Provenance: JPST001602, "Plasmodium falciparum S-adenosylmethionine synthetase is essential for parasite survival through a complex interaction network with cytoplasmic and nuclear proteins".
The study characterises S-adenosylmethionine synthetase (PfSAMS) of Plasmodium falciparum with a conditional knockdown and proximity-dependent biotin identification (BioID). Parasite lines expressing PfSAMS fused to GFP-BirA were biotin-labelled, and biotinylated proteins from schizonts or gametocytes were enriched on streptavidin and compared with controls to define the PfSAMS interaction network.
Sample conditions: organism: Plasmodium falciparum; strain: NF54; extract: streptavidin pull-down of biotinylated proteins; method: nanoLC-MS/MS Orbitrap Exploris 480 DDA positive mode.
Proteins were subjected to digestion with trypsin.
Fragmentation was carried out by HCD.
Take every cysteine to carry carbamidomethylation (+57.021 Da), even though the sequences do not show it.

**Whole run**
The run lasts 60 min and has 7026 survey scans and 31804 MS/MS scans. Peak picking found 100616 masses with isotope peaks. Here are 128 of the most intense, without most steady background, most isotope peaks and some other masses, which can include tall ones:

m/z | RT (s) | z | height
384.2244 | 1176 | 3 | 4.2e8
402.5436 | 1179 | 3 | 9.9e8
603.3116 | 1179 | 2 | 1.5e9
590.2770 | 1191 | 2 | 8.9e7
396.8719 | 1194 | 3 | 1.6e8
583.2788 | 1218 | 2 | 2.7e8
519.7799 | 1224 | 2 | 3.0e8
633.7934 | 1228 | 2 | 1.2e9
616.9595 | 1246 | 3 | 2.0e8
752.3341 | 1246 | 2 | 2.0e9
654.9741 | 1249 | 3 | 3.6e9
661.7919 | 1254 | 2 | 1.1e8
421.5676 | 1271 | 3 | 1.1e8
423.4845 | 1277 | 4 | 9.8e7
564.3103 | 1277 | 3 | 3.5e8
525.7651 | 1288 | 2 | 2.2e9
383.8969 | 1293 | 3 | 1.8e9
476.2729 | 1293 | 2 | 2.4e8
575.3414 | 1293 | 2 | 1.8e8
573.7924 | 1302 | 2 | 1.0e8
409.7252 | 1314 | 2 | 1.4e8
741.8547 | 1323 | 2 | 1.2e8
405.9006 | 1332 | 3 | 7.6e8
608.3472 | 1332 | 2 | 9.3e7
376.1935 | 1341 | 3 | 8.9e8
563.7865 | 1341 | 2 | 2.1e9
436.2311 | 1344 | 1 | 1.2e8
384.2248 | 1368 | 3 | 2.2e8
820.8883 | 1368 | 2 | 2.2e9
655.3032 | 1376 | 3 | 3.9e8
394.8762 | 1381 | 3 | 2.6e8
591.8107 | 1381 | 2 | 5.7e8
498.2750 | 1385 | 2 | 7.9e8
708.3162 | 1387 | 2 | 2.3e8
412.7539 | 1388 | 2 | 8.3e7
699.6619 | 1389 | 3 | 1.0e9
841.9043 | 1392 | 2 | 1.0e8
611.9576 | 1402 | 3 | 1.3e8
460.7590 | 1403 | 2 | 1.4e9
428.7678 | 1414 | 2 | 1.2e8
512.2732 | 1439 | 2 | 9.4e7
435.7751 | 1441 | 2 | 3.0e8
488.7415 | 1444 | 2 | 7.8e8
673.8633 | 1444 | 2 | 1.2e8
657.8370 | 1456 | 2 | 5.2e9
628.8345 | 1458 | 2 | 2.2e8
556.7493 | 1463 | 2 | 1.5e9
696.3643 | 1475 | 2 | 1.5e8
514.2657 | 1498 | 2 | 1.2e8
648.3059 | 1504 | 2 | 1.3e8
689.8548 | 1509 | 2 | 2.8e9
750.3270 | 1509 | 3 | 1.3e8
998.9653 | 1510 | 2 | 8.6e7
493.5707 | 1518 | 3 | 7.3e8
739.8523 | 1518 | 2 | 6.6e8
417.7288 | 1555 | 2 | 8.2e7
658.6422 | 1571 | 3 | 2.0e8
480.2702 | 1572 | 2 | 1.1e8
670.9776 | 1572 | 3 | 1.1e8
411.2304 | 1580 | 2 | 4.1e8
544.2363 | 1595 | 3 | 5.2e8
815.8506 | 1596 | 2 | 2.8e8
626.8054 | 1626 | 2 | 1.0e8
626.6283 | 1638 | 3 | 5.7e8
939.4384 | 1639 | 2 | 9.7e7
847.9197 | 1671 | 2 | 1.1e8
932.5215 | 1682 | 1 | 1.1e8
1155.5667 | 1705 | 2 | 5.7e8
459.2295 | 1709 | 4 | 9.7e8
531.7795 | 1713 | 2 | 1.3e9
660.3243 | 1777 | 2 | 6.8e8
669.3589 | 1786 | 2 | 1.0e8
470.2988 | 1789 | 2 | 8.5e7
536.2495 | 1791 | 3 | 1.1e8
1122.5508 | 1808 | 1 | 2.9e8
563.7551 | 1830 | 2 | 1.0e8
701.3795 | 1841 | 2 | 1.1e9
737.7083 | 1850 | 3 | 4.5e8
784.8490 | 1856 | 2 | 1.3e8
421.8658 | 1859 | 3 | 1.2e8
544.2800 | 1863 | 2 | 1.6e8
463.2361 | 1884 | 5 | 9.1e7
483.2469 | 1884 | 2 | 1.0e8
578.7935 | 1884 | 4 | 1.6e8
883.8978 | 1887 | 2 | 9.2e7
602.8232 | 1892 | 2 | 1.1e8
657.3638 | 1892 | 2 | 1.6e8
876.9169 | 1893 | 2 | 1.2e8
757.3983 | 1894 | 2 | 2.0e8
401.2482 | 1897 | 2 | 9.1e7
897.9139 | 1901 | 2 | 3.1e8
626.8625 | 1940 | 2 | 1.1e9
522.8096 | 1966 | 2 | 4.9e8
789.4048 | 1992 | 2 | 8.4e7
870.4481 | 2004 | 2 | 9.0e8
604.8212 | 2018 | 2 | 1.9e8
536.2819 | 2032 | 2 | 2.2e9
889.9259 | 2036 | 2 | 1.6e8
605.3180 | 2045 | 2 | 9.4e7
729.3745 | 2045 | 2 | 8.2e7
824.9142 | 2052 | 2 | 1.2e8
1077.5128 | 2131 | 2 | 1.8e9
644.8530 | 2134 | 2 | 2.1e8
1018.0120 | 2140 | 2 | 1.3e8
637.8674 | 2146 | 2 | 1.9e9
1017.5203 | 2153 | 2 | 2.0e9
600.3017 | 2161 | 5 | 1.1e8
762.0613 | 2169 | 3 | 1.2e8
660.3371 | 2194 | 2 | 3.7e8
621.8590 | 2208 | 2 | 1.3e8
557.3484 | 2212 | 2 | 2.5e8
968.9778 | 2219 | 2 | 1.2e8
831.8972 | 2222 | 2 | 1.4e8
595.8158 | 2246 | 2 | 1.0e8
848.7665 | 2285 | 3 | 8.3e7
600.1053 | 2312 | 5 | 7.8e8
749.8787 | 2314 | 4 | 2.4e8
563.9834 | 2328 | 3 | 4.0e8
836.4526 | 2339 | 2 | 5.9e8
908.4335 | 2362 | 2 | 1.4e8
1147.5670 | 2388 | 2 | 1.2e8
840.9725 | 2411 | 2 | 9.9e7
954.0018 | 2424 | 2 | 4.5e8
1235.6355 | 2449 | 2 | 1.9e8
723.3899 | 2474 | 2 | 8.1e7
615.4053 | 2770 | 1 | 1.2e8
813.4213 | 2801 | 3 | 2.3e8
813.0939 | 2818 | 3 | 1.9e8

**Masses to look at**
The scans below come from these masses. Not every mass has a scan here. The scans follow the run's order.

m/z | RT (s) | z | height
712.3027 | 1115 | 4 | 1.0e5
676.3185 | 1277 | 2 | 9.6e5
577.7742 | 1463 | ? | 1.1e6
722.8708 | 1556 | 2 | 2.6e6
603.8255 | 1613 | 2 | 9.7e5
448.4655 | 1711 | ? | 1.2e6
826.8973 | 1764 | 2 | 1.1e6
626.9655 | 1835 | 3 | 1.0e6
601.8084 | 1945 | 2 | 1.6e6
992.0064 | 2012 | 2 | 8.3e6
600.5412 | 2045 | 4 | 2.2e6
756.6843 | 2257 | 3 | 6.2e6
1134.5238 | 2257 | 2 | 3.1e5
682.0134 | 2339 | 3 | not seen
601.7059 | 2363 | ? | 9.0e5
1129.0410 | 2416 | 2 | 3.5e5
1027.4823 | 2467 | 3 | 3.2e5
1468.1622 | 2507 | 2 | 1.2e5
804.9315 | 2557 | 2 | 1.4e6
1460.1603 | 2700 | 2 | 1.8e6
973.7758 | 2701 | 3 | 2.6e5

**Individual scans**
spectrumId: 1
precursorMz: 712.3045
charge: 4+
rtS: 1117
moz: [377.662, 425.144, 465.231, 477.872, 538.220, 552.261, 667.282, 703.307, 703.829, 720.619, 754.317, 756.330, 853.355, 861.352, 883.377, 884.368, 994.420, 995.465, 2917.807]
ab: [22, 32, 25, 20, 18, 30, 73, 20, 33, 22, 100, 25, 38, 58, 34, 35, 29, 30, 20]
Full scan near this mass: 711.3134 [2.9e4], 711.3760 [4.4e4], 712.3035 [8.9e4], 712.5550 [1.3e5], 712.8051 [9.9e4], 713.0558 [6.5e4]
Matches:
- GDHDLESVNTDNHGTELEESDSSSGSK | 90%
Labelled peaks:
377.662	y8++
425.144	b4
465.231	y5
538.220	b5
552.261	y6
667.282	y7
754.317	y8
853.355	b8
861.352	b16++
883.377	y9

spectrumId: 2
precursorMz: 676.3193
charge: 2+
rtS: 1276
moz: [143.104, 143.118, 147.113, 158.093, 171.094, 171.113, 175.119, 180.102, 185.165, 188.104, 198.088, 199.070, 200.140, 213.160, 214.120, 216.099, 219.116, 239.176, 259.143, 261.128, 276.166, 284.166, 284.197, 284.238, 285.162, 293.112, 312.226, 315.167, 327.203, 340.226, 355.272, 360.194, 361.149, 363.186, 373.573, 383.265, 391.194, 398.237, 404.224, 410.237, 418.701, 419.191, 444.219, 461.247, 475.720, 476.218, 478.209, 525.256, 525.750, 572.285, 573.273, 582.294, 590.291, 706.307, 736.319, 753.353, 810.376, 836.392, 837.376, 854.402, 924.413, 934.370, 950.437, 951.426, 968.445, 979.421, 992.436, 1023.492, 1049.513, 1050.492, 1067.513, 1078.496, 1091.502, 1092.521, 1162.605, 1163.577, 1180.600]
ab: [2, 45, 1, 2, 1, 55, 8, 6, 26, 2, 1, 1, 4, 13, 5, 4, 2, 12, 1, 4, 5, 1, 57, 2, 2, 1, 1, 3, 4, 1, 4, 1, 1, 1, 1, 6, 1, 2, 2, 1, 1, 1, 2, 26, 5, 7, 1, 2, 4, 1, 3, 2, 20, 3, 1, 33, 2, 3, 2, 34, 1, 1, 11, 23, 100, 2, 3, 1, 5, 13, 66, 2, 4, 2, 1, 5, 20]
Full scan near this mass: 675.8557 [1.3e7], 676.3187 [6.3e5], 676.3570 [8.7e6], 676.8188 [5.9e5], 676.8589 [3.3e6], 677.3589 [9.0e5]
Matches:
- IM[Oxidation]VANTPMDTDK | 90%
Labelled peaks:
147.113	y1
261.128	b2
360.194	b3
363.186	y3
478.209	y4
706.307	y6
992.436	y9
1091.502	y10
Another precursor seems to contribute: AVIVNTYEGQTR, 2+, precursor 675.86. Ions: b2 171.113, y1 175.119, y2 276.166, b3 284.197, b4 383.265, y3 404.224, y4 461.247, y5 590.291, y6 753.353, y7 854.402, y8 968.445, y9 1067.513, y10 1180.600

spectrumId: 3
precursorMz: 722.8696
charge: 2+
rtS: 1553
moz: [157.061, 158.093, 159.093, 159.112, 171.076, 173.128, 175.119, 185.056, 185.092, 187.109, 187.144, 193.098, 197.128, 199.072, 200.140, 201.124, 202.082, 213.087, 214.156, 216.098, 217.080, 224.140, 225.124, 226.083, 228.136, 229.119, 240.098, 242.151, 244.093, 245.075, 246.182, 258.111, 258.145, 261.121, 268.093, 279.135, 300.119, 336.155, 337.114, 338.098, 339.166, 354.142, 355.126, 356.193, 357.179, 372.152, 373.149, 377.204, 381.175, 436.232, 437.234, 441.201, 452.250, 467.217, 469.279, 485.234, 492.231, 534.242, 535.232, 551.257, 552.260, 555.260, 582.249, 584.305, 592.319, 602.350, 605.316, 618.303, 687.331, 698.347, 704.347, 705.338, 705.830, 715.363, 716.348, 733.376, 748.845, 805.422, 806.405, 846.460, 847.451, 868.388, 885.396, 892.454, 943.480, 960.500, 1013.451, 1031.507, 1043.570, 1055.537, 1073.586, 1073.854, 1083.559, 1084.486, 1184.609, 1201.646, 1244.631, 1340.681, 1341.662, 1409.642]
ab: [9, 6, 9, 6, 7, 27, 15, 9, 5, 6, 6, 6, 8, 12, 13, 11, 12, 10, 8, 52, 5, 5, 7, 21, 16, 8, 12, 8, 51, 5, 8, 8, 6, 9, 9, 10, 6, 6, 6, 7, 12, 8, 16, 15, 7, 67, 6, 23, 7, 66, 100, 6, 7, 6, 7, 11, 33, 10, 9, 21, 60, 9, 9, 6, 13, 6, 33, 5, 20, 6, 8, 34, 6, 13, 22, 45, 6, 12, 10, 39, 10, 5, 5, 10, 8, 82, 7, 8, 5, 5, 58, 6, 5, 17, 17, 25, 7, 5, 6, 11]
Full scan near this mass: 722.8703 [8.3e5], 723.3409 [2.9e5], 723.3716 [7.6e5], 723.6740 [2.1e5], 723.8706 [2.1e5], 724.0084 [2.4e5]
Matches:
- NEQLNIQLDTEK | 99%
Labelled peaks:
199.072	internal-DT-H2O
200.140	internal-LN-CO
201.124	internal-LD-CO
214.156	internal-QL-CO
216.098	a2
217.080	internal-DT
226.083	b2-H2O
228.136	internal-LN
229.119	internal-LD
240.098	internal-EQ-H2O
242.151	internal-QL
244.093	b2
258.111	internal-EQ
258.145	y2-H2O
354.142	b3-H2O
355.126	b3-NH3
356.193	internal-QLN
357.179	internal-QLD
372.152	b3
377.204	y3
469.279	internal-QLNI
485.234	b4
492.231	y4
582.249	b5-NH3
592.319	y10-H2O++
605.316	y5
715.363	y6-H2O
716.348	y6-NH3
733.376	y6
846.460	y7
943.480	y8-NH3
960.500	y8
1073.586	y9
1184.609	y10-NH3
1201.646	y10

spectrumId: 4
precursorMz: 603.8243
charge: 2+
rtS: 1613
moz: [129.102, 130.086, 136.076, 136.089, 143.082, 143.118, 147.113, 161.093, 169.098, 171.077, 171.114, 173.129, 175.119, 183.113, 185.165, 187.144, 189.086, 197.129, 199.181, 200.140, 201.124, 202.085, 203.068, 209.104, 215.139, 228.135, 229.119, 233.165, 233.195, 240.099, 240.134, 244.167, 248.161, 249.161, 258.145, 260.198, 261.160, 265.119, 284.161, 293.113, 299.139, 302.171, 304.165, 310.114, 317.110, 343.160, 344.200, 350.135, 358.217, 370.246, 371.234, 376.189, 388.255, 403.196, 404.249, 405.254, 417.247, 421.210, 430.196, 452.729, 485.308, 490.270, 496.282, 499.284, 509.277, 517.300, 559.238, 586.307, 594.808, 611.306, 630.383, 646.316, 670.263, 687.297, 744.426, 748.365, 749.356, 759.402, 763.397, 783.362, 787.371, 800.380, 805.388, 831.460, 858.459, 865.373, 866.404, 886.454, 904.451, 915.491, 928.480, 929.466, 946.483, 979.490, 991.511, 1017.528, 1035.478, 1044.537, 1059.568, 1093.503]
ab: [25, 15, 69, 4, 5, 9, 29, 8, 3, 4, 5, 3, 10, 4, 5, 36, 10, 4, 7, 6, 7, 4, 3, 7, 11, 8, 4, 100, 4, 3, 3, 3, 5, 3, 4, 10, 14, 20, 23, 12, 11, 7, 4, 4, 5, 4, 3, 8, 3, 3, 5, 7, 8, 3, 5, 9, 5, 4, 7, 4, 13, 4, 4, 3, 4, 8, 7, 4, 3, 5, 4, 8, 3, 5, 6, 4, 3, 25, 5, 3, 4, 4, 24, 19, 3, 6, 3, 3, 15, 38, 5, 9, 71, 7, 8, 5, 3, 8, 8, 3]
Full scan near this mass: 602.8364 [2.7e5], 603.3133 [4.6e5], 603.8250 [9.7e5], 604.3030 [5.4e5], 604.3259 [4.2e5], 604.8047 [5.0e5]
Matches:
- FIDSNLEQIK | 99%
Labelled peaks:
129.102	y1-H2O
130.086	y1-NH3
147.113	y1
233.165	a2
260.198	y2
261.160	b2
317.110	internal-DSN
370.246	y3-H2O
371.234	y3-NH3
376.189	b3
388.255	y3
430.196	internal-IDSN
499.284	y4-H2O
517.300	y4
630.383	y5
744.426	y6
831.460	y7
928.480	y8-H2O
929.466	y8-NH3
946.483	y8
1059.568	y9

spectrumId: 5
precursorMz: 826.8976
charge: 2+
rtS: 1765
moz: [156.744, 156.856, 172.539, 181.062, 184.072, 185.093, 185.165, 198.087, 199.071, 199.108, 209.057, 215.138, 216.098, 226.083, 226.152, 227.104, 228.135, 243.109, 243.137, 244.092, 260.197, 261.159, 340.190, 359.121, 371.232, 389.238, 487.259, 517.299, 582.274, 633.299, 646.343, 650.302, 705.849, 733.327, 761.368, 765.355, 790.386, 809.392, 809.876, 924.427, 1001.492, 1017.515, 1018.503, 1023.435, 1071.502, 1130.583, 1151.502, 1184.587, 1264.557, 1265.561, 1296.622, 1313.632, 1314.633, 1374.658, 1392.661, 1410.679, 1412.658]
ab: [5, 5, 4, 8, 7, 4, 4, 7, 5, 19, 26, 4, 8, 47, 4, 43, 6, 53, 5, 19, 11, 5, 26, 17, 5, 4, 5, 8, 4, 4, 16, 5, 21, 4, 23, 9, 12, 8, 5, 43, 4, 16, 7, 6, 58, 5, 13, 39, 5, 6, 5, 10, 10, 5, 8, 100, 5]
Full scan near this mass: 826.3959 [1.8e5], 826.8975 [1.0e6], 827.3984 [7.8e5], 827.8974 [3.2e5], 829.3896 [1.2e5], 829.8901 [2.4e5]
Matches:
- NQPELFYDEQELK | 99%
Labelled peaks:
199.108	internal-PE-CO
226.083	b2-NH3
227.104	internal-PE
243.109	b2
260.197	y2
261.159	internal-LF
340.190	internal-PEL
371.232	y3-H2O
389.238	y3
487.259	internal-PELF
517.299	y4
646.343	y5
705.849	y11++
761.368	y6
924.427	y7
1071.502	y8
1184.587	y9
1264.557	b10
1265.561	b10 isotope
1313.632	y10
1314.633	y10 isotope
1392.661	y11-H2O
1410.679	y11

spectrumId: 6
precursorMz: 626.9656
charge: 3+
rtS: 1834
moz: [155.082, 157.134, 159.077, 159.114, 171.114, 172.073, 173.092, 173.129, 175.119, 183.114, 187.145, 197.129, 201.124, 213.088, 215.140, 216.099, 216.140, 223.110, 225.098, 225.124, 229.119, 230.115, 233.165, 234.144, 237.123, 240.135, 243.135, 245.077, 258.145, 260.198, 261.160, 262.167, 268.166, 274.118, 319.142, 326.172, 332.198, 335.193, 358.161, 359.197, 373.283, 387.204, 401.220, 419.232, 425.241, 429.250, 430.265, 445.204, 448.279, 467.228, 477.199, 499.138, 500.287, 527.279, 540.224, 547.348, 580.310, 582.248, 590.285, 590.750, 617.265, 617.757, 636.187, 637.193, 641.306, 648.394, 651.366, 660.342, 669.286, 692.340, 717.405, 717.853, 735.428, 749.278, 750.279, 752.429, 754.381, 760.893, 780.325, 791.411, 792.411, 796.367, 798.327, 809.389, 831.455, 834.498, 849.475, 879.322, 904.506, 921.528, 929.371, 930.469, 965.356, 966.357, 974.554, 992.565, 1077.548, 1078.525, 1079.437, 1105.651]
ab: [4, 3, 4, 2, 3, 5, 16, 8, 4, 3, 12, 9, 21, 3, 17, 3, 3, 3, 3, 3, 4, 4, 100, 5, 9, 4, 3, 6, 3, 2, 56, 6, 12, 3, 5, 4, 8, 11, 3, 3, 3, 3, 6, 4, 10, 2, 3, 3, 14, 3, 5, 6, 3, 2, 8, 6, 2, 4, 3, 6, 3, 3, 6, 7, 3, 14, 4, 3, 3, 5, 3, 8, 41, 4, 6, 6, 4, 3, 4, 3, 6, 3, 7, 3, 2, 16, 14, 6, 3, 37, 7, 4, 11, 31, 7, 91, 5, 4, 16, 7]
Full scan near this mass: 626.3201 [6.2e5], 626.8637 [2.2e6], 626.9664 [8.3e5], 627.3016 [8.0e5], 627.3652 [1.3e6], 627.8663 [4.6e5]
Matches:
- DLESHSEMTPTYDLLK | 90%
Labelled peaks:
187.145	y3++
201.124	a2
229.119	b2
260.198	y2
358.161	b3
373.283	y3
425.241	y7++
582.248	b5
669.286	b6
717.853	y12++
780.325	b7-H2O
798.327	b7
849.475	y7
929.371	b8
Another precursor seems to contribute: FLASVSTVLTSK, 2+, precursor 626.86. Ions: y2 234.144, b2 261.160, b3 332.198, y3 335.193, b4 419.232, y4 448.279, y5 547.348, y6 648.394, y7 735.428, y8 834.498, y9 921.528, y10 992.565, y11 1105.651

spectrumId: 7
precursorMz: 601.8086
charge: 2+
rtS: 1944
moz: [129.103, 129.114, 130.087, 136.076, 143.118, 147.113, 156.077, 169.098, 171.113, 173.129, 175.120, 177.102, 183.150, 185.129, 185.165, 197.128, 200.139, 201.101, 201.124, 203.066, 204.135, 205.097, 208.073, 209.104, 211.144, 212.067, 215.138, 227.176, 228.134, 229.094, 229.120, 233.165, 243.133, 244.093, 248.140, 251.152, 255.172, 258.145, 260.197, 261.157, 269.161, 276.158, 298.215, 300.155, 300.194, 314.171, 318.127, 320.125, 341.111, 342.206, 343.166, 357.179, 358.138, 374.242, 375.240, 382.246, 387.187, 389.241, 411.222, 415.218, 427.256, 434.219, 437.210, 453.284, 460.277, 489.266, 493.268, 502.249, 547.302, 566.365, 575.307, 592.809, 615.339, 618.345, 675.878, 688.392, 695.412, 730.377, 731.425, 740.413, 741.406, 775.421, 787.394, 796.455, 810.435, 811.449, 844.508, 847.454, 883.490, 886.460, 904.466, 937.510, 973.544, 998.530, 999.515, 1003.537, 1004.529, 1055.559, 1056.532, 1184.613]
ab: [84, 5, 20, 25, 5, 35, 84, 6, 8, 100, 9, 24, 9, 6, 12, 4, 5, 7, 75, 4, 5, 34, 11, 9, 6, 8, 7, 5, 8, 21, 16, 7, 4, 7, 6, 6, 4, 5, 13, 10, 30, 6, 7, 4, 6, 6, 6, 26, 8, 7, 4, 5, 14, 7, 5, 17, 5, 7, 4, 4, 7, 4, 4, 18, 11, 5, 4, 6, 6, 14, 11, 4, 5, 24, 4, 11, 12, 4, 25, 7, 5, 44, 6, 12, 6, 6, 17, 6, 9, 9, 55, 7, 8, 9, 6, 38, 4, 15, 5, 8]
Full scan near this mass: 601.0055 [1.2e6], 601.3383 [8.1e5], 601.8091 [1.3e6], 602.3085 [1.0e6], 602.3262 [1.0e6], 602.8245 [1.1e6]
Matches:
- FGDSTELALLH | 99%
Labelled peaks:
156.077	y1
177.102	a2
205.097	b2
251.152	y2-H2O
269.161	y2
298.215	internal-LAL
314.171	internal-ELA
320.125	b3
382.246	y3
415.218	internal-TELA
427.256	internal-ELAL
453.284	y4
566.365	y5
592.809	precursor-H2O++
695.412	y6
796.455	y7
883.490	y8
998.530	y9

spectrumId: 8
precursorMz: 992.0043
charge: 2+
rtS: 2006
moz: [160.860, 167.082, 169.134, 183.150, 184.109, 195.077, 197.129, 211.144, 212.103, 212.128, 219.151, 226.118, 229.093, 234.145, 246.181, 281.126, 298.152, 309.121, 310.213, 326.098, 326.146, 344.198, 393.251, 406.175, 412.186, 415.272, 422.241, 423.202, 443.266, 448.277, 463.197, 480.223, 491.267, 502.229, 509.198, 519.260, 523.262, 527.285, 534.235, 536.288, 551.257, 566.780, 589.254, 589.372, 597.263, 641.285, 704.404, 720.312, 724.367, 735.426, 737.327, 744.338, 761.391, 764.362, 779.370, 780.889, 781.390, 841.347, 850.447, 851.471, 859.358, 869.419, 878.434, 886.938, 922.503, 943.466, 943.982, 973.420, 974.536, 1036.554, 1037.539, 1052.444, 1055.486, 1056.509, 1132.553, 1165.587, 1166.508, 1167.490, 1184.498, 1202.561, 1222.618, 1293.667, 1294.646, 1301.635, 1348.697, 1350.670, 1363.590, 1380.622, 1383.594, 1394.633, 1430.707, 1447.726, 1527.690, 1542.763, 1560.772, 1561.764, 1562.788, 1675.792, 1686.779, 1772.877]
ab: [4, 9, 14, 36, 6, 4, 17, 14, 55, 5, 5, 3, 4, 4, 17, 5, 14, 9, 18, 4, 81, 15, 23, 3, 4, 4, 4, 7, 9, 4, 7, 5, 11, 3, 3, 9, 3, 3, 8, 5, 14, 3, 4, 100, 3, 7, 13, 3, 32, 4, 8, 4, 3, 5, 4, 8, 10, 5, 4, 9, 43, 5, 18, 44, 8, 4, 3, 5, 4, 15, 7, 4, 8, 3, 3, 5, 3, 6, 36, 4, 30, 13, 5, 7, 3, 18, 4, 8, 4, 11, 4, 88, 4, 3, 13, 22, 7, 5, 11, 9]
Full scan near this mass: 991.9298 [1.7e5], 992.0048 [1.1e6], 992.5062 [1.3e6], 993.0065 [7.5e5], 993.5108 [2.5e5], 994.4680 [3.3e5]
Matches:
- PIPNNPGAGENAFDPVFVK | 99%
Labelled peaks:
169.134	internal-PV-CO
183.150	a2
184.109	internal-PN-CO
197.129	internal-PV
211.144	b2
212.103	internal-PN
226.118	internal-PGA
229.093	internal-NN
246.181	y2
326.146	internal-PNN
344.198	internal-PVF
393.251	y3
412.186	internal-PGAGE
422.241	b4
423.202	internal-PNNP
443.266	internal-PVFV
480.223	internal-PNNPG
519.260	b5-NH3
536.288	b5
551.257	internal-PNNPGA
589.372	y5
704.404	y6
724.367	y14++
761.391	b8
781.390	y15++
851.471	y7
878.434	y17-NH3++
886.938	y17++
922.503	y8
943.466	y18++
1036.554	y9
1132.553	b12
1165.587	y10
1222.618	y11
1293.667	y12
1350.670	y13
1394.633	b14
1430.707	y14-NH3
1447.726	y14
1561.764	y15
1675.792	y16
1772.877	y17

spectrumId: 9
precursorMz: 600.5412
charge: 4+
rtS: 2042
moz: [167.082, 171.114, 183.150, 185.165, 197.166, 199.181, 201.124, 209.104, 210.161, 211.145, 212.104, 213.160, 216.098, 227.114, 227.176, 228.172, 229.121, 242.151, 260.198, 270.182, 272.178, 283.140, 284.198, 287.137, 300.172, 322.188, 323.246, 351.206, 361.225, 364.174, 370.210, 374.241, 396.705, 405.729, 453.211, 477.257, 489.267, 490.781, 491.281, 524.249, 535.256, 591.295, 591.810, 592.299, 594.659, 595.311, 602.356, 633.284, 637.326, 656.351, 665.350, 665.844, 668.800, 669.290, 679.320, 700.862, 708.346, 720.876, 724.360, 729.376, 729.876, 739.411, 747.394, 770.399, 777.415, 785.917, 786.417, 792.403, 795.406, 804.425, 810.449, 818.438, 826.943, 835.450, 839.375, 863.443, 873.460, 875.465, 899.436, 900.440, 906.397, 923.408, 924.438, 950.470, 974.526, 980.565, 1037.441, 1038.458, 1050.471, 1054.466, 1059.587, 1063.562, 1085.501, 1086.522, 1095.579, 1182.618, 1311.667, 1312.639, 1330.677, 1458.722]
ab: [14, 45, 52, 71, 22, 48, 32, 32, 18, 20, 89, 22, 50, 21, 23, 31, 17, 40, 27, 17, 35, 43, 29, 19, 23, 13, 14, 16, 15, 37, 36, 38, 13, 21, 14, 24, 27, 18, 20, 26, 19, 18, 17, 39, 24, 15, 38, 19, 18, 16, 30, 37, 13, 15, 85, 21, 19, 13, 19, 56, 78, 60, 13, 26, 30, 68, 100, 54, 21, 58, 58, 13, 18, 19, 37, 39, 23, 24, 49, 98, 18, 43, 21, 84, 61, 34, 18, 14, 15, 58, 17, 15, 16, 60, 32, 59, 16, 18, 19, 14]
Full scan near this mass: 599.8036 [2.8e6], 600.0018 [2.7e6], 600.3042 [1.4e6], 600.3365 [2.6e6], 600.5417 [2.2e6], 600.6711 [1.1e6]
Matches: unassigned

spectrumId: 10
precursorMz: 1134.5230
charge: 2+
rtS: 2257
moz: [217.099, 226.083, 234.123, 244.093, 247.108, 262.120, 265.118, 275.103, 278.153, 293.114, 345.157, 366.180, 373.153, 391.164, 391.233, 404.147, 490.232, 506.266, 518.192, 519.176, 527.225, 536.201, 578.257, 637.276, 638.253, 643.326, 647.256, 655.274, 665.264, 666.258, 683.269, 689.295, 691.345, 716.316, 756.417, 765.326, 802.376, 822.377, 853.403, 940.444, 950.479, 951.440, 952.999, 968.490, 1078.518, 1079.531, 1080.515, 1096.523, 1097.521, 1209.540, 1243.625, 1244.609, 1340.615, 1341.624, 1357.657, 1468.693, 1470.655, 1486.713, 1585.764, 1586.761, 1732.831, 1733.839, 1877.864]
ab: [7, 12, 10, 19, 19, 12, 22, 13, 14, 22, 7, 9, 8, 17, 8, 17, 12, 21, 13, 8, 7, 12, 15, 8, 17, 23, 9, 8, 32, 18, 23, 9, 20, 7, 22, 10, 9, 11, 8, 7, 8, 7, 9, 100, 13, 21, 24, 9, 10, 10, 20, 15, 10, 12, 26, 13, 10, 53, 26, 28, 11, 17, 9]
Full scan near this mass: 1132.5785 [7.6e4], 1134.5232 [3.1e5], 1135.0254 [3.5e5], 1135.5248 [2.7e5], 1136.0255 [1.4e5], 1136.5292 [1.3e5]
Matches:
- EYENFVENFQPDLHDIMK | 99%
Labelled peaks:
226.083	internal-EN-H2O
234.123	internal-NF-CO
244.093	internal-EN
262.120	internal-NF
265.118	a2
275.103	b2-H2O
278.153	y2
293.114	b2
366.180	internal-DLH
373.153	internal-ENF-H2O
391.164	internal-ENF
391.233	y3
404.147	b3-H2O
490.232	internal-ENFV
506.266	y4
518.192	b4-H2O
519.176	b4-NH3
536.201	b4
578.257	internal-PDLHD
643.326	y5
655.274	a5
665.264	b5-H2O
683.269	b5
691.345	internal-PDLHDI
756.417	y6
950.479	y8-H2O
968.490	y8
1078.518	y9-H2O
1079.531	y9-NH3
1243.625	y10
1340.615	y11-NH3
1341.624	y11-NH3 isotope
1357.657	y11
1468.693	y12-H2O
1486.713	y12
1585.764	y13
1586.761	y13 isotope
1732.831	y14
1733.839	y14 isotope

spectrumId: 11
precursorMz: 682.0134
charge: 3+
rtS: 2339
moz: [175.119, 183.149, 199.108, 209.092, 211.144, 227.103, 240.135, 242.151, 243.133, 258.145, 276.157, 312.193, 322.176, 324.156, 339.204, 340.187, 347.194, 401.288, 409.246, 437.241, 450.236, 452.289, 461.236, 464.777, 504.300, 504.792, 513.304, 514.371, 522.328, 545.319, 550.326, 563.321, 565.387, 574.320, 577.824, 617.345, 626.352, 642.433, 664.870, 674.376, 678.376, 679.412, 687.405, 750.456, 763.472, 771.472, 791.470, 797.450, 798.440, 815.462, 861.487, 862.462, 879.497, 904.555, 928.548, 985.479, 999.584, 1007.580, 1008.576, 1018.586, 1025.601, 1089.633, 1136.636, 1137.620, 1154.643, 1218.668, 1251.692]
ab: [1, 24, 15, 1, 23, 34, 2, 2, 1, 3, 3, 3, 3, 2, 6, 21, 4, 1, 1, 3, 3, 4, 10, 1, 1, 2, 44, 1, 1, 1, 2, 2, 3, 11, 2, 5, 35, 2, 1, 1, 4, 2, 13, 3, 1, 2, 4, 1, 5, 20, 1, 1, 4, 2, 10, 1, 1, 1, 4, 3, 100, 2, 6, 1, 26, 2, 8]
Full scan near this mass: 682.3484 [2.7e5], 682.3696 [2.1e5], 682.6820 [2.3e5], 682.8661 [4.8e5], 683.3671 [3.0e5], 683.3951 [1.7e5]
Matches:
- GTVSTGYTDYDLEQIILR | 90%
Labelled peaks:
175.119	y1
240.135	b3-H2O
258.145	b3
401.288	y3
514.371	y4
642.433	y5
771.472	y6
999.584	y8

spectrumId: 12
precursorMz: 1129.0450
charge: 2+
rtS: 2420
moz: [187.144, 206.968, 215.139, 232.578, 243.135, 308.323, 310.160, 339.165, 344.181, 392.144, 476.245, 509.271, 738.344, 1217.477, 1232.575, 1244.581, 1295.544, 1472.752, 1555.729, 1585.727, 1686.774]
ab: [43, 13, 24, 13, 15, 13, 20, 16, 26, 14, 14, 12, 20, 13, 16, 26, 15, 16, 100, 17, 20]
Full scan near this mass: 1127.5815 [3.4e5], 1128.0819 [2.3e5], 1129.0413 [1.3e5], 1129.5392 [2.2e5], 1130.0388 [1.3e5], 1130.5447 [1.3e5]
Matches:
- TIELNMPDVYLETFDSQNK | 90%
Labelled peaks:
187.144	a2
215.139	b2
243.135	internal-IE
344.181	b3
476.245	y4
738.344	y6
1244.581	y10
1555.729	y13
1686.774	y14

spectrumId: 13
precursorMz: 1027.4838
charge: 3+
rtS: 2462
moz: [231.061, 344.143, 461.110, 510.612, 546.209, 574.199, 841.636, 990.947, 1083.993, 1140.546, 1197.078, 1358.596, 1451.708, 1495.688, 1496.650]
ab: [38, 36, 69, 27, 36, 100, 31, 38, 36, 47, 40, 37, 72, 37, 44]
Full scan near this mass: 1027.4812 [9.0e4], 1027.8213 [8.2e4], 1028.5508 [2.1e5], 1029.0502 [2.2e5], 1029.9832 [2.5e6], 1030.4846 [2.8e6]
Matches:
- DDDDLIILSVN[Deamidated]GVDVHNNSCLSEYLMK at M+1 | 65%
- DDDDLIILSVNGVDVHN[Deamidated]NSCLSEYLMK at M+1 | 15%
- DDDDLIILSVNGVDVHNN[Deamidated]SCLSEYLMK at M+1 | 10%
Labelled peaks, taking the likeliest candidate:
231.061	b2
344.143	internal-DDL
461.110	b4
574.199	b5
990.947	y17++
1083.993	y19++
1140.546	y20++
1197.078	y21++
1358.596	y11
1495.688	y12

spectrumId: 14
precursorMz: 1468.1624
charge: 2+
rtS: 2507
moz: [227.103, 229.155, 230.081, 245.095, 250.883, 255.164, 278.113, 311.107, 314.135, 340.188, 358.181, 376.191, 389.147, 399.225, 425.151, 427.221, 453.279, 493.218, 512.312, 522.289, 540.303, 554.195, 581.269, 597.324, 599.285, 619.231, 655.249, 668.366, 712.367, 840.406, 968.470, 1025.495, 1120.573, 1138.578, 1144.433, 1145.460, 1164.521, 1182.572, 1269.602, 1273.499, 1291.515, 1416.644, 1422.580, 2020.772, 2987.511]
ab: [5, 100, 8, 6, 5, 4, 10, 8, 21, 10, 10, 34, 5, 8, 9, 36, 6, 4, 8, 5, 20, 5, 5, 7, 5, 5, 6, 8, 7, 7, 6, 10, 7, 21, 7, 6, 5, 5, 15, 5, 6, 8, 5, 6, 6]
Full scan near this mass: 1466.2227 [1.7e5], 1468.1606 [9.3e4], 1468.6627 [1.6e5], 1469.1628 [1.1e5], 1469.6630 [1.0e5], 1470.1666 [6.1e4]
Matches:
- SPELIGAGDQGIMFGYATDETENYM[Oxidation]PL | 90%
Labelled peaks:
227.103	internal-PE
229.155	y2
245.095	internal-M[Oxidation]P
278.113	internal-NY
311.107	internal-YM[Oxidation]
314.135	b3
340.188	internal-PEL
358.181	y3-H2O
376.191	y3
399.225	a4
425.151	internal-NYM[Oxidation]
427.221	b4
512.312	a5
522.289	b5-H2O
540.303	b5
554.195	internal-ENYM[Oxidation]
597.324	b6
668.366	b7
840.406	b9
968.470	b10
1025.495	b11
1120.573	b12-H2O
1138.578	b12

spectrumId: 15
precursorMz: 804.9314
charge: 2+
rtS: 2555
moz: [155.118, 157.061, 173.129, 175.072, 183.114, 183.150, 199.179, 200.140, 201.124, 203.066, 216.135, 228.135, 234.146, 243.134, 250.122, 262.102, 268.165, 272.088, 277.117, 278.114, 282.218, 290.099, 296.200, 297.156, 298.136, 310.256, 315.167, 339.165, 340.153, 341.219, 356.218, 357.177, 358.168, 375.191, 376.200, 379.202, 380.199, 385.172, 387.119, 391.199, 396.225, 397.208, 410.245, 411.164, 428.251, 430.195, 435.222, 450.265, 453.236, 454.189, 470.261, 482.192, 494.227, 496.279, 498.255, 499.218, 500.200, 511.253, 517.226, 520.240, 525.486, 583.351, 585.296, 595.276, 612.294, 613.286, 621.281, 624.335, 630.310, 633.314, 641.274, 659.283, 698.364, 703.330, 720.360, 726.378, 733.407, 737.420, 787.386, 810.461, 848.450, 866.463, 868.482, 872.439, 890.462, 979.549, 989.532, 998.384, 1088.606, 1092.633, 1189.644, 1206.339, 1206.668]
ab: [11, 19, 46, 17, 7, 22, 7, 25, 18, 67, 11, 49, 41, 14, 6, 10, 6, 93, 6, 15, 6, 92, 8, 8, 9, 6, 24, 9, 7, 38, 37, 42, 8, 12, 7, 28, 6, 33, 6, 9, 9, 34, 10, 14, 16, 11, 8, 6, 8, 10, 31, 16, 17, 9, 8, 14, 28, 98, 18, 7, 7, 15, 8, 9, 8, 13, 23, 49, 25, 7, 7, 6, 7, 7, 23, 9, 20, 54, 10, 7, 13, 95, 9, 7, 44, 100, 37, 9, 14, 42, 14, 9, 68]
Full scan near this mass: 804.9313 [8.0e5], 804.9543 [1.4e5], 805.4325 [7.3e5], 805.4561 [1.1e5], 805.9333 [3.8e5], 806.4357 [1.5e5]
Matches:
- SDSINLLELINYSK | 99%
Labelled peaks:
173.129	internal-SI-CO
175.072	a2
183.114	internal-SI-H2O
200.140	internal-IN-CO
201.124	internal-SI
203.066	b2
216.135	y2-H2O
228.135	internal-IN
234.146	y2
243.134	internal-LE
262.102	a3
272.088	b3-H2O
278.114	internal-NY
290.099	b3
297.156	internal-SIN-H2O
315.167	internal-SIN
341.219	internal-INL
356.218	internal-LLE
379.202	y3-H2O
385.172	b4-H2O
391.199	internal-INY
397.208	y3
428.251	internal-SINL
430.195	internal-DSIN
470.261	internal-NLLE
494.227	y4-NH3
499.218	b5-H2O
500.200	b5-NH3
511.253	y4
517.226	b5
612.294	b6-H2O
613.286	b6-NH3
624.335	y5
630.310	b6
737.420	y6
848.450	y7-H2O
866.463	y7
872.439	b8
979.549	y8
1092.633	y9
1189.644	y10-NH3
1206.668	y10

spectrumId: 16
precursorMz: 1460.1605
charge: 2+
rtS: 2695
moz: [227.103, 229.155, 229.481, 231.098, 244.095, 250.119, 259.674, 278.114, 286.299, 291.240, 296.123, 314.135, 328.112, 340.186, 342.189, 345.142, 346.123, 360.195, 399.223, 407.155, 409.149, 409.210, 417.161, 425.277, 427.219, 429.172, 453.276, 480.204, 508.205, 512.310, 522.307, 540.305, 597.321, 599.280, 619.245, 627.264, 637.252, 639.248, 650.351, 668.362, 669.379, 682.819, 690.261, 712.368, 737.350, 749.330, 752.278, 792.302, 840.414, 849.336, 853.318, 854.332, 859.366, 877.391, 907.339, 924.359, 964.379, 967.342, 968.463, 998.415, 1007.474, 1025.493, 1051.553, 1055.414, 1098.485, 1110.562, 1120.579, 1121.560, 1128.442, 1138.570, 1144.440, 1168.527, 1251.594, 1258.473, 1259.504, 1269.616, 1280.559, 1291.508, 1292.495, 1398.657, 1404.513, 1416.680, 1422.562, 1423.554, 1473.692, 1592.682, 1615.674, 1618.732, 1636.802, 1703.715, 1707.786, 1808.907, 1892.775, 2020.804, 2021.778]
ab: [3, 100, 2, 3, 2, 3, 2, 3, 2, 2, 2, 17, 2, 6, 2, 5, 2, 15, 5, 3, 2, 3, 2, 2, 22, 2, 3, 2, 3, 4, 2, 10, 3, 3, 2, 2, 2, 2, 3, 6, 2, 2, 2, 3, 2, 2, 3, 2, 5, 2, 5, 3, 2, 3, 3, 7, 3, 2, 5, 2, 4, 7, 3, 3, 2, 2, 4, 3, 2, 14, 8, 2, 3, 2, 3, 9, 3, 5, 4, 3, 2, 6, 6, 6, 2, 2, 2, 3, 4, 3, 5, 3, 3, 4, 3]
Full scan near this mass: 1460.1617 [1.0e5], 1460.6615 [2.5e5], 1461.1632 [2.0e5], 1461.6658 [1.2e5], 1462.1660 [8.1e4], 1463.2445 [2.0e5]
Relative to scan 14, the neutral mass is about 16.00 Da lighter. Shared peaks include that scan's b5, b6, b7, b9, b10, b11, b12 and y2. Moved by the same mass: scan 14's y3 to 360.195.
Matches:
- SPELIGAGDQGIMFGYATDETENYMPL | 99%
Labelled peaks:
227.103	internal-PE
229.155	y2
231.098	internal-ET
244.095	internal-DQ
250.119	internal-NY-CO
278.114	internal-NY
296.123	b3-H2O
314.135	b3
328.112	internal-TDE-H2O
340.186	internal-PEL
345.142	internal-TEN
346.123	internal-TDE
360.195	y3
399.223	a4
407.155	internal-ENY
409.210	b4-H2O
417.161	internal-ATDE
427.219	b4
508.205	internal-TENY
512.310	a5
540.305	b5
597.321	b6
650.351	b7-H2O
668.362	b7
749.330	y6-NH3
840.414	b9
968.463	b10
1007.474	b11-H2O
1025.493	b11
1120.579	b12-H2O
1121.560	b12-NH3
1138.570	b12
1251.594	b13-H2O
1269.616	b13
1398.657	b14-H2O
1416.680	b14
1473.692	b15
1618.732	b16-H2O
1707.786	b17

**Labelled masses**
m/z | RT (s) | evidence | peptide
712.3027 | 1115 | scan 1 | GDHDLESVNTDNHGTELEESDSSSGSK
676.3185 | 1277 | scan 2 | IM[Oxidation]VANTPMDTDK
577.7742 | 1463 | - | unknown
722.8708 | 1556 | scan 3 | NEQLNIQLDTEK
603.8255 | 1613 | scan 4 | FIDSNLEQIK
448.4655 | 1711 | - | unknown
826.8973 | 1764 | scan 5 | NQPELFYDEQELK
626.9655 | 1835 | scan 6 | DLESHSEMTPTYDLLK
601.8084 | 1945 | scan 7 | FGDSTELALLH
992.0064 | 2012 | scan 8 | PIPNNPGAGENAFDPVFVK
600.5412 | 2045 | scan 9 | unknown
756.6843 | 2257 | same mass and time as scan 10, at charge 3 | EYENFVENFQPDLHDIMK
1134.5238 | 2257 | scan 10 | EYENFVENFQPDLHDIMK
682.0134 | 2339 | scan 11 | GTVSTGYTDYDLEQIILR
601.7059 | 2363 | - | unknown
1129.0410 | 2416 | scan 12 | TIELNMPDVYLETFDSQNK
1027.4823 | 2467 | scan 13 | DDDDLIILSVN[Deamidated]GVDVHNNSCLSEYLMK at M+1 (uncertain)
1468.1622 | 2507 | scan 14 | SPELIGAGDQGIMFGYATDETENYM[Oxidation]PL
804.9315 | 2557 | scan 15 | SDSINLLELINYSK
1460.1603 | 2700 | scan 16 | SPELIGAGDQGIMFGYATDETENYMPL
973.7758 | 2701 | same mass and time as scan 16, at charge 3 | SPELIGAGDQGIMFGYATDETENYMPL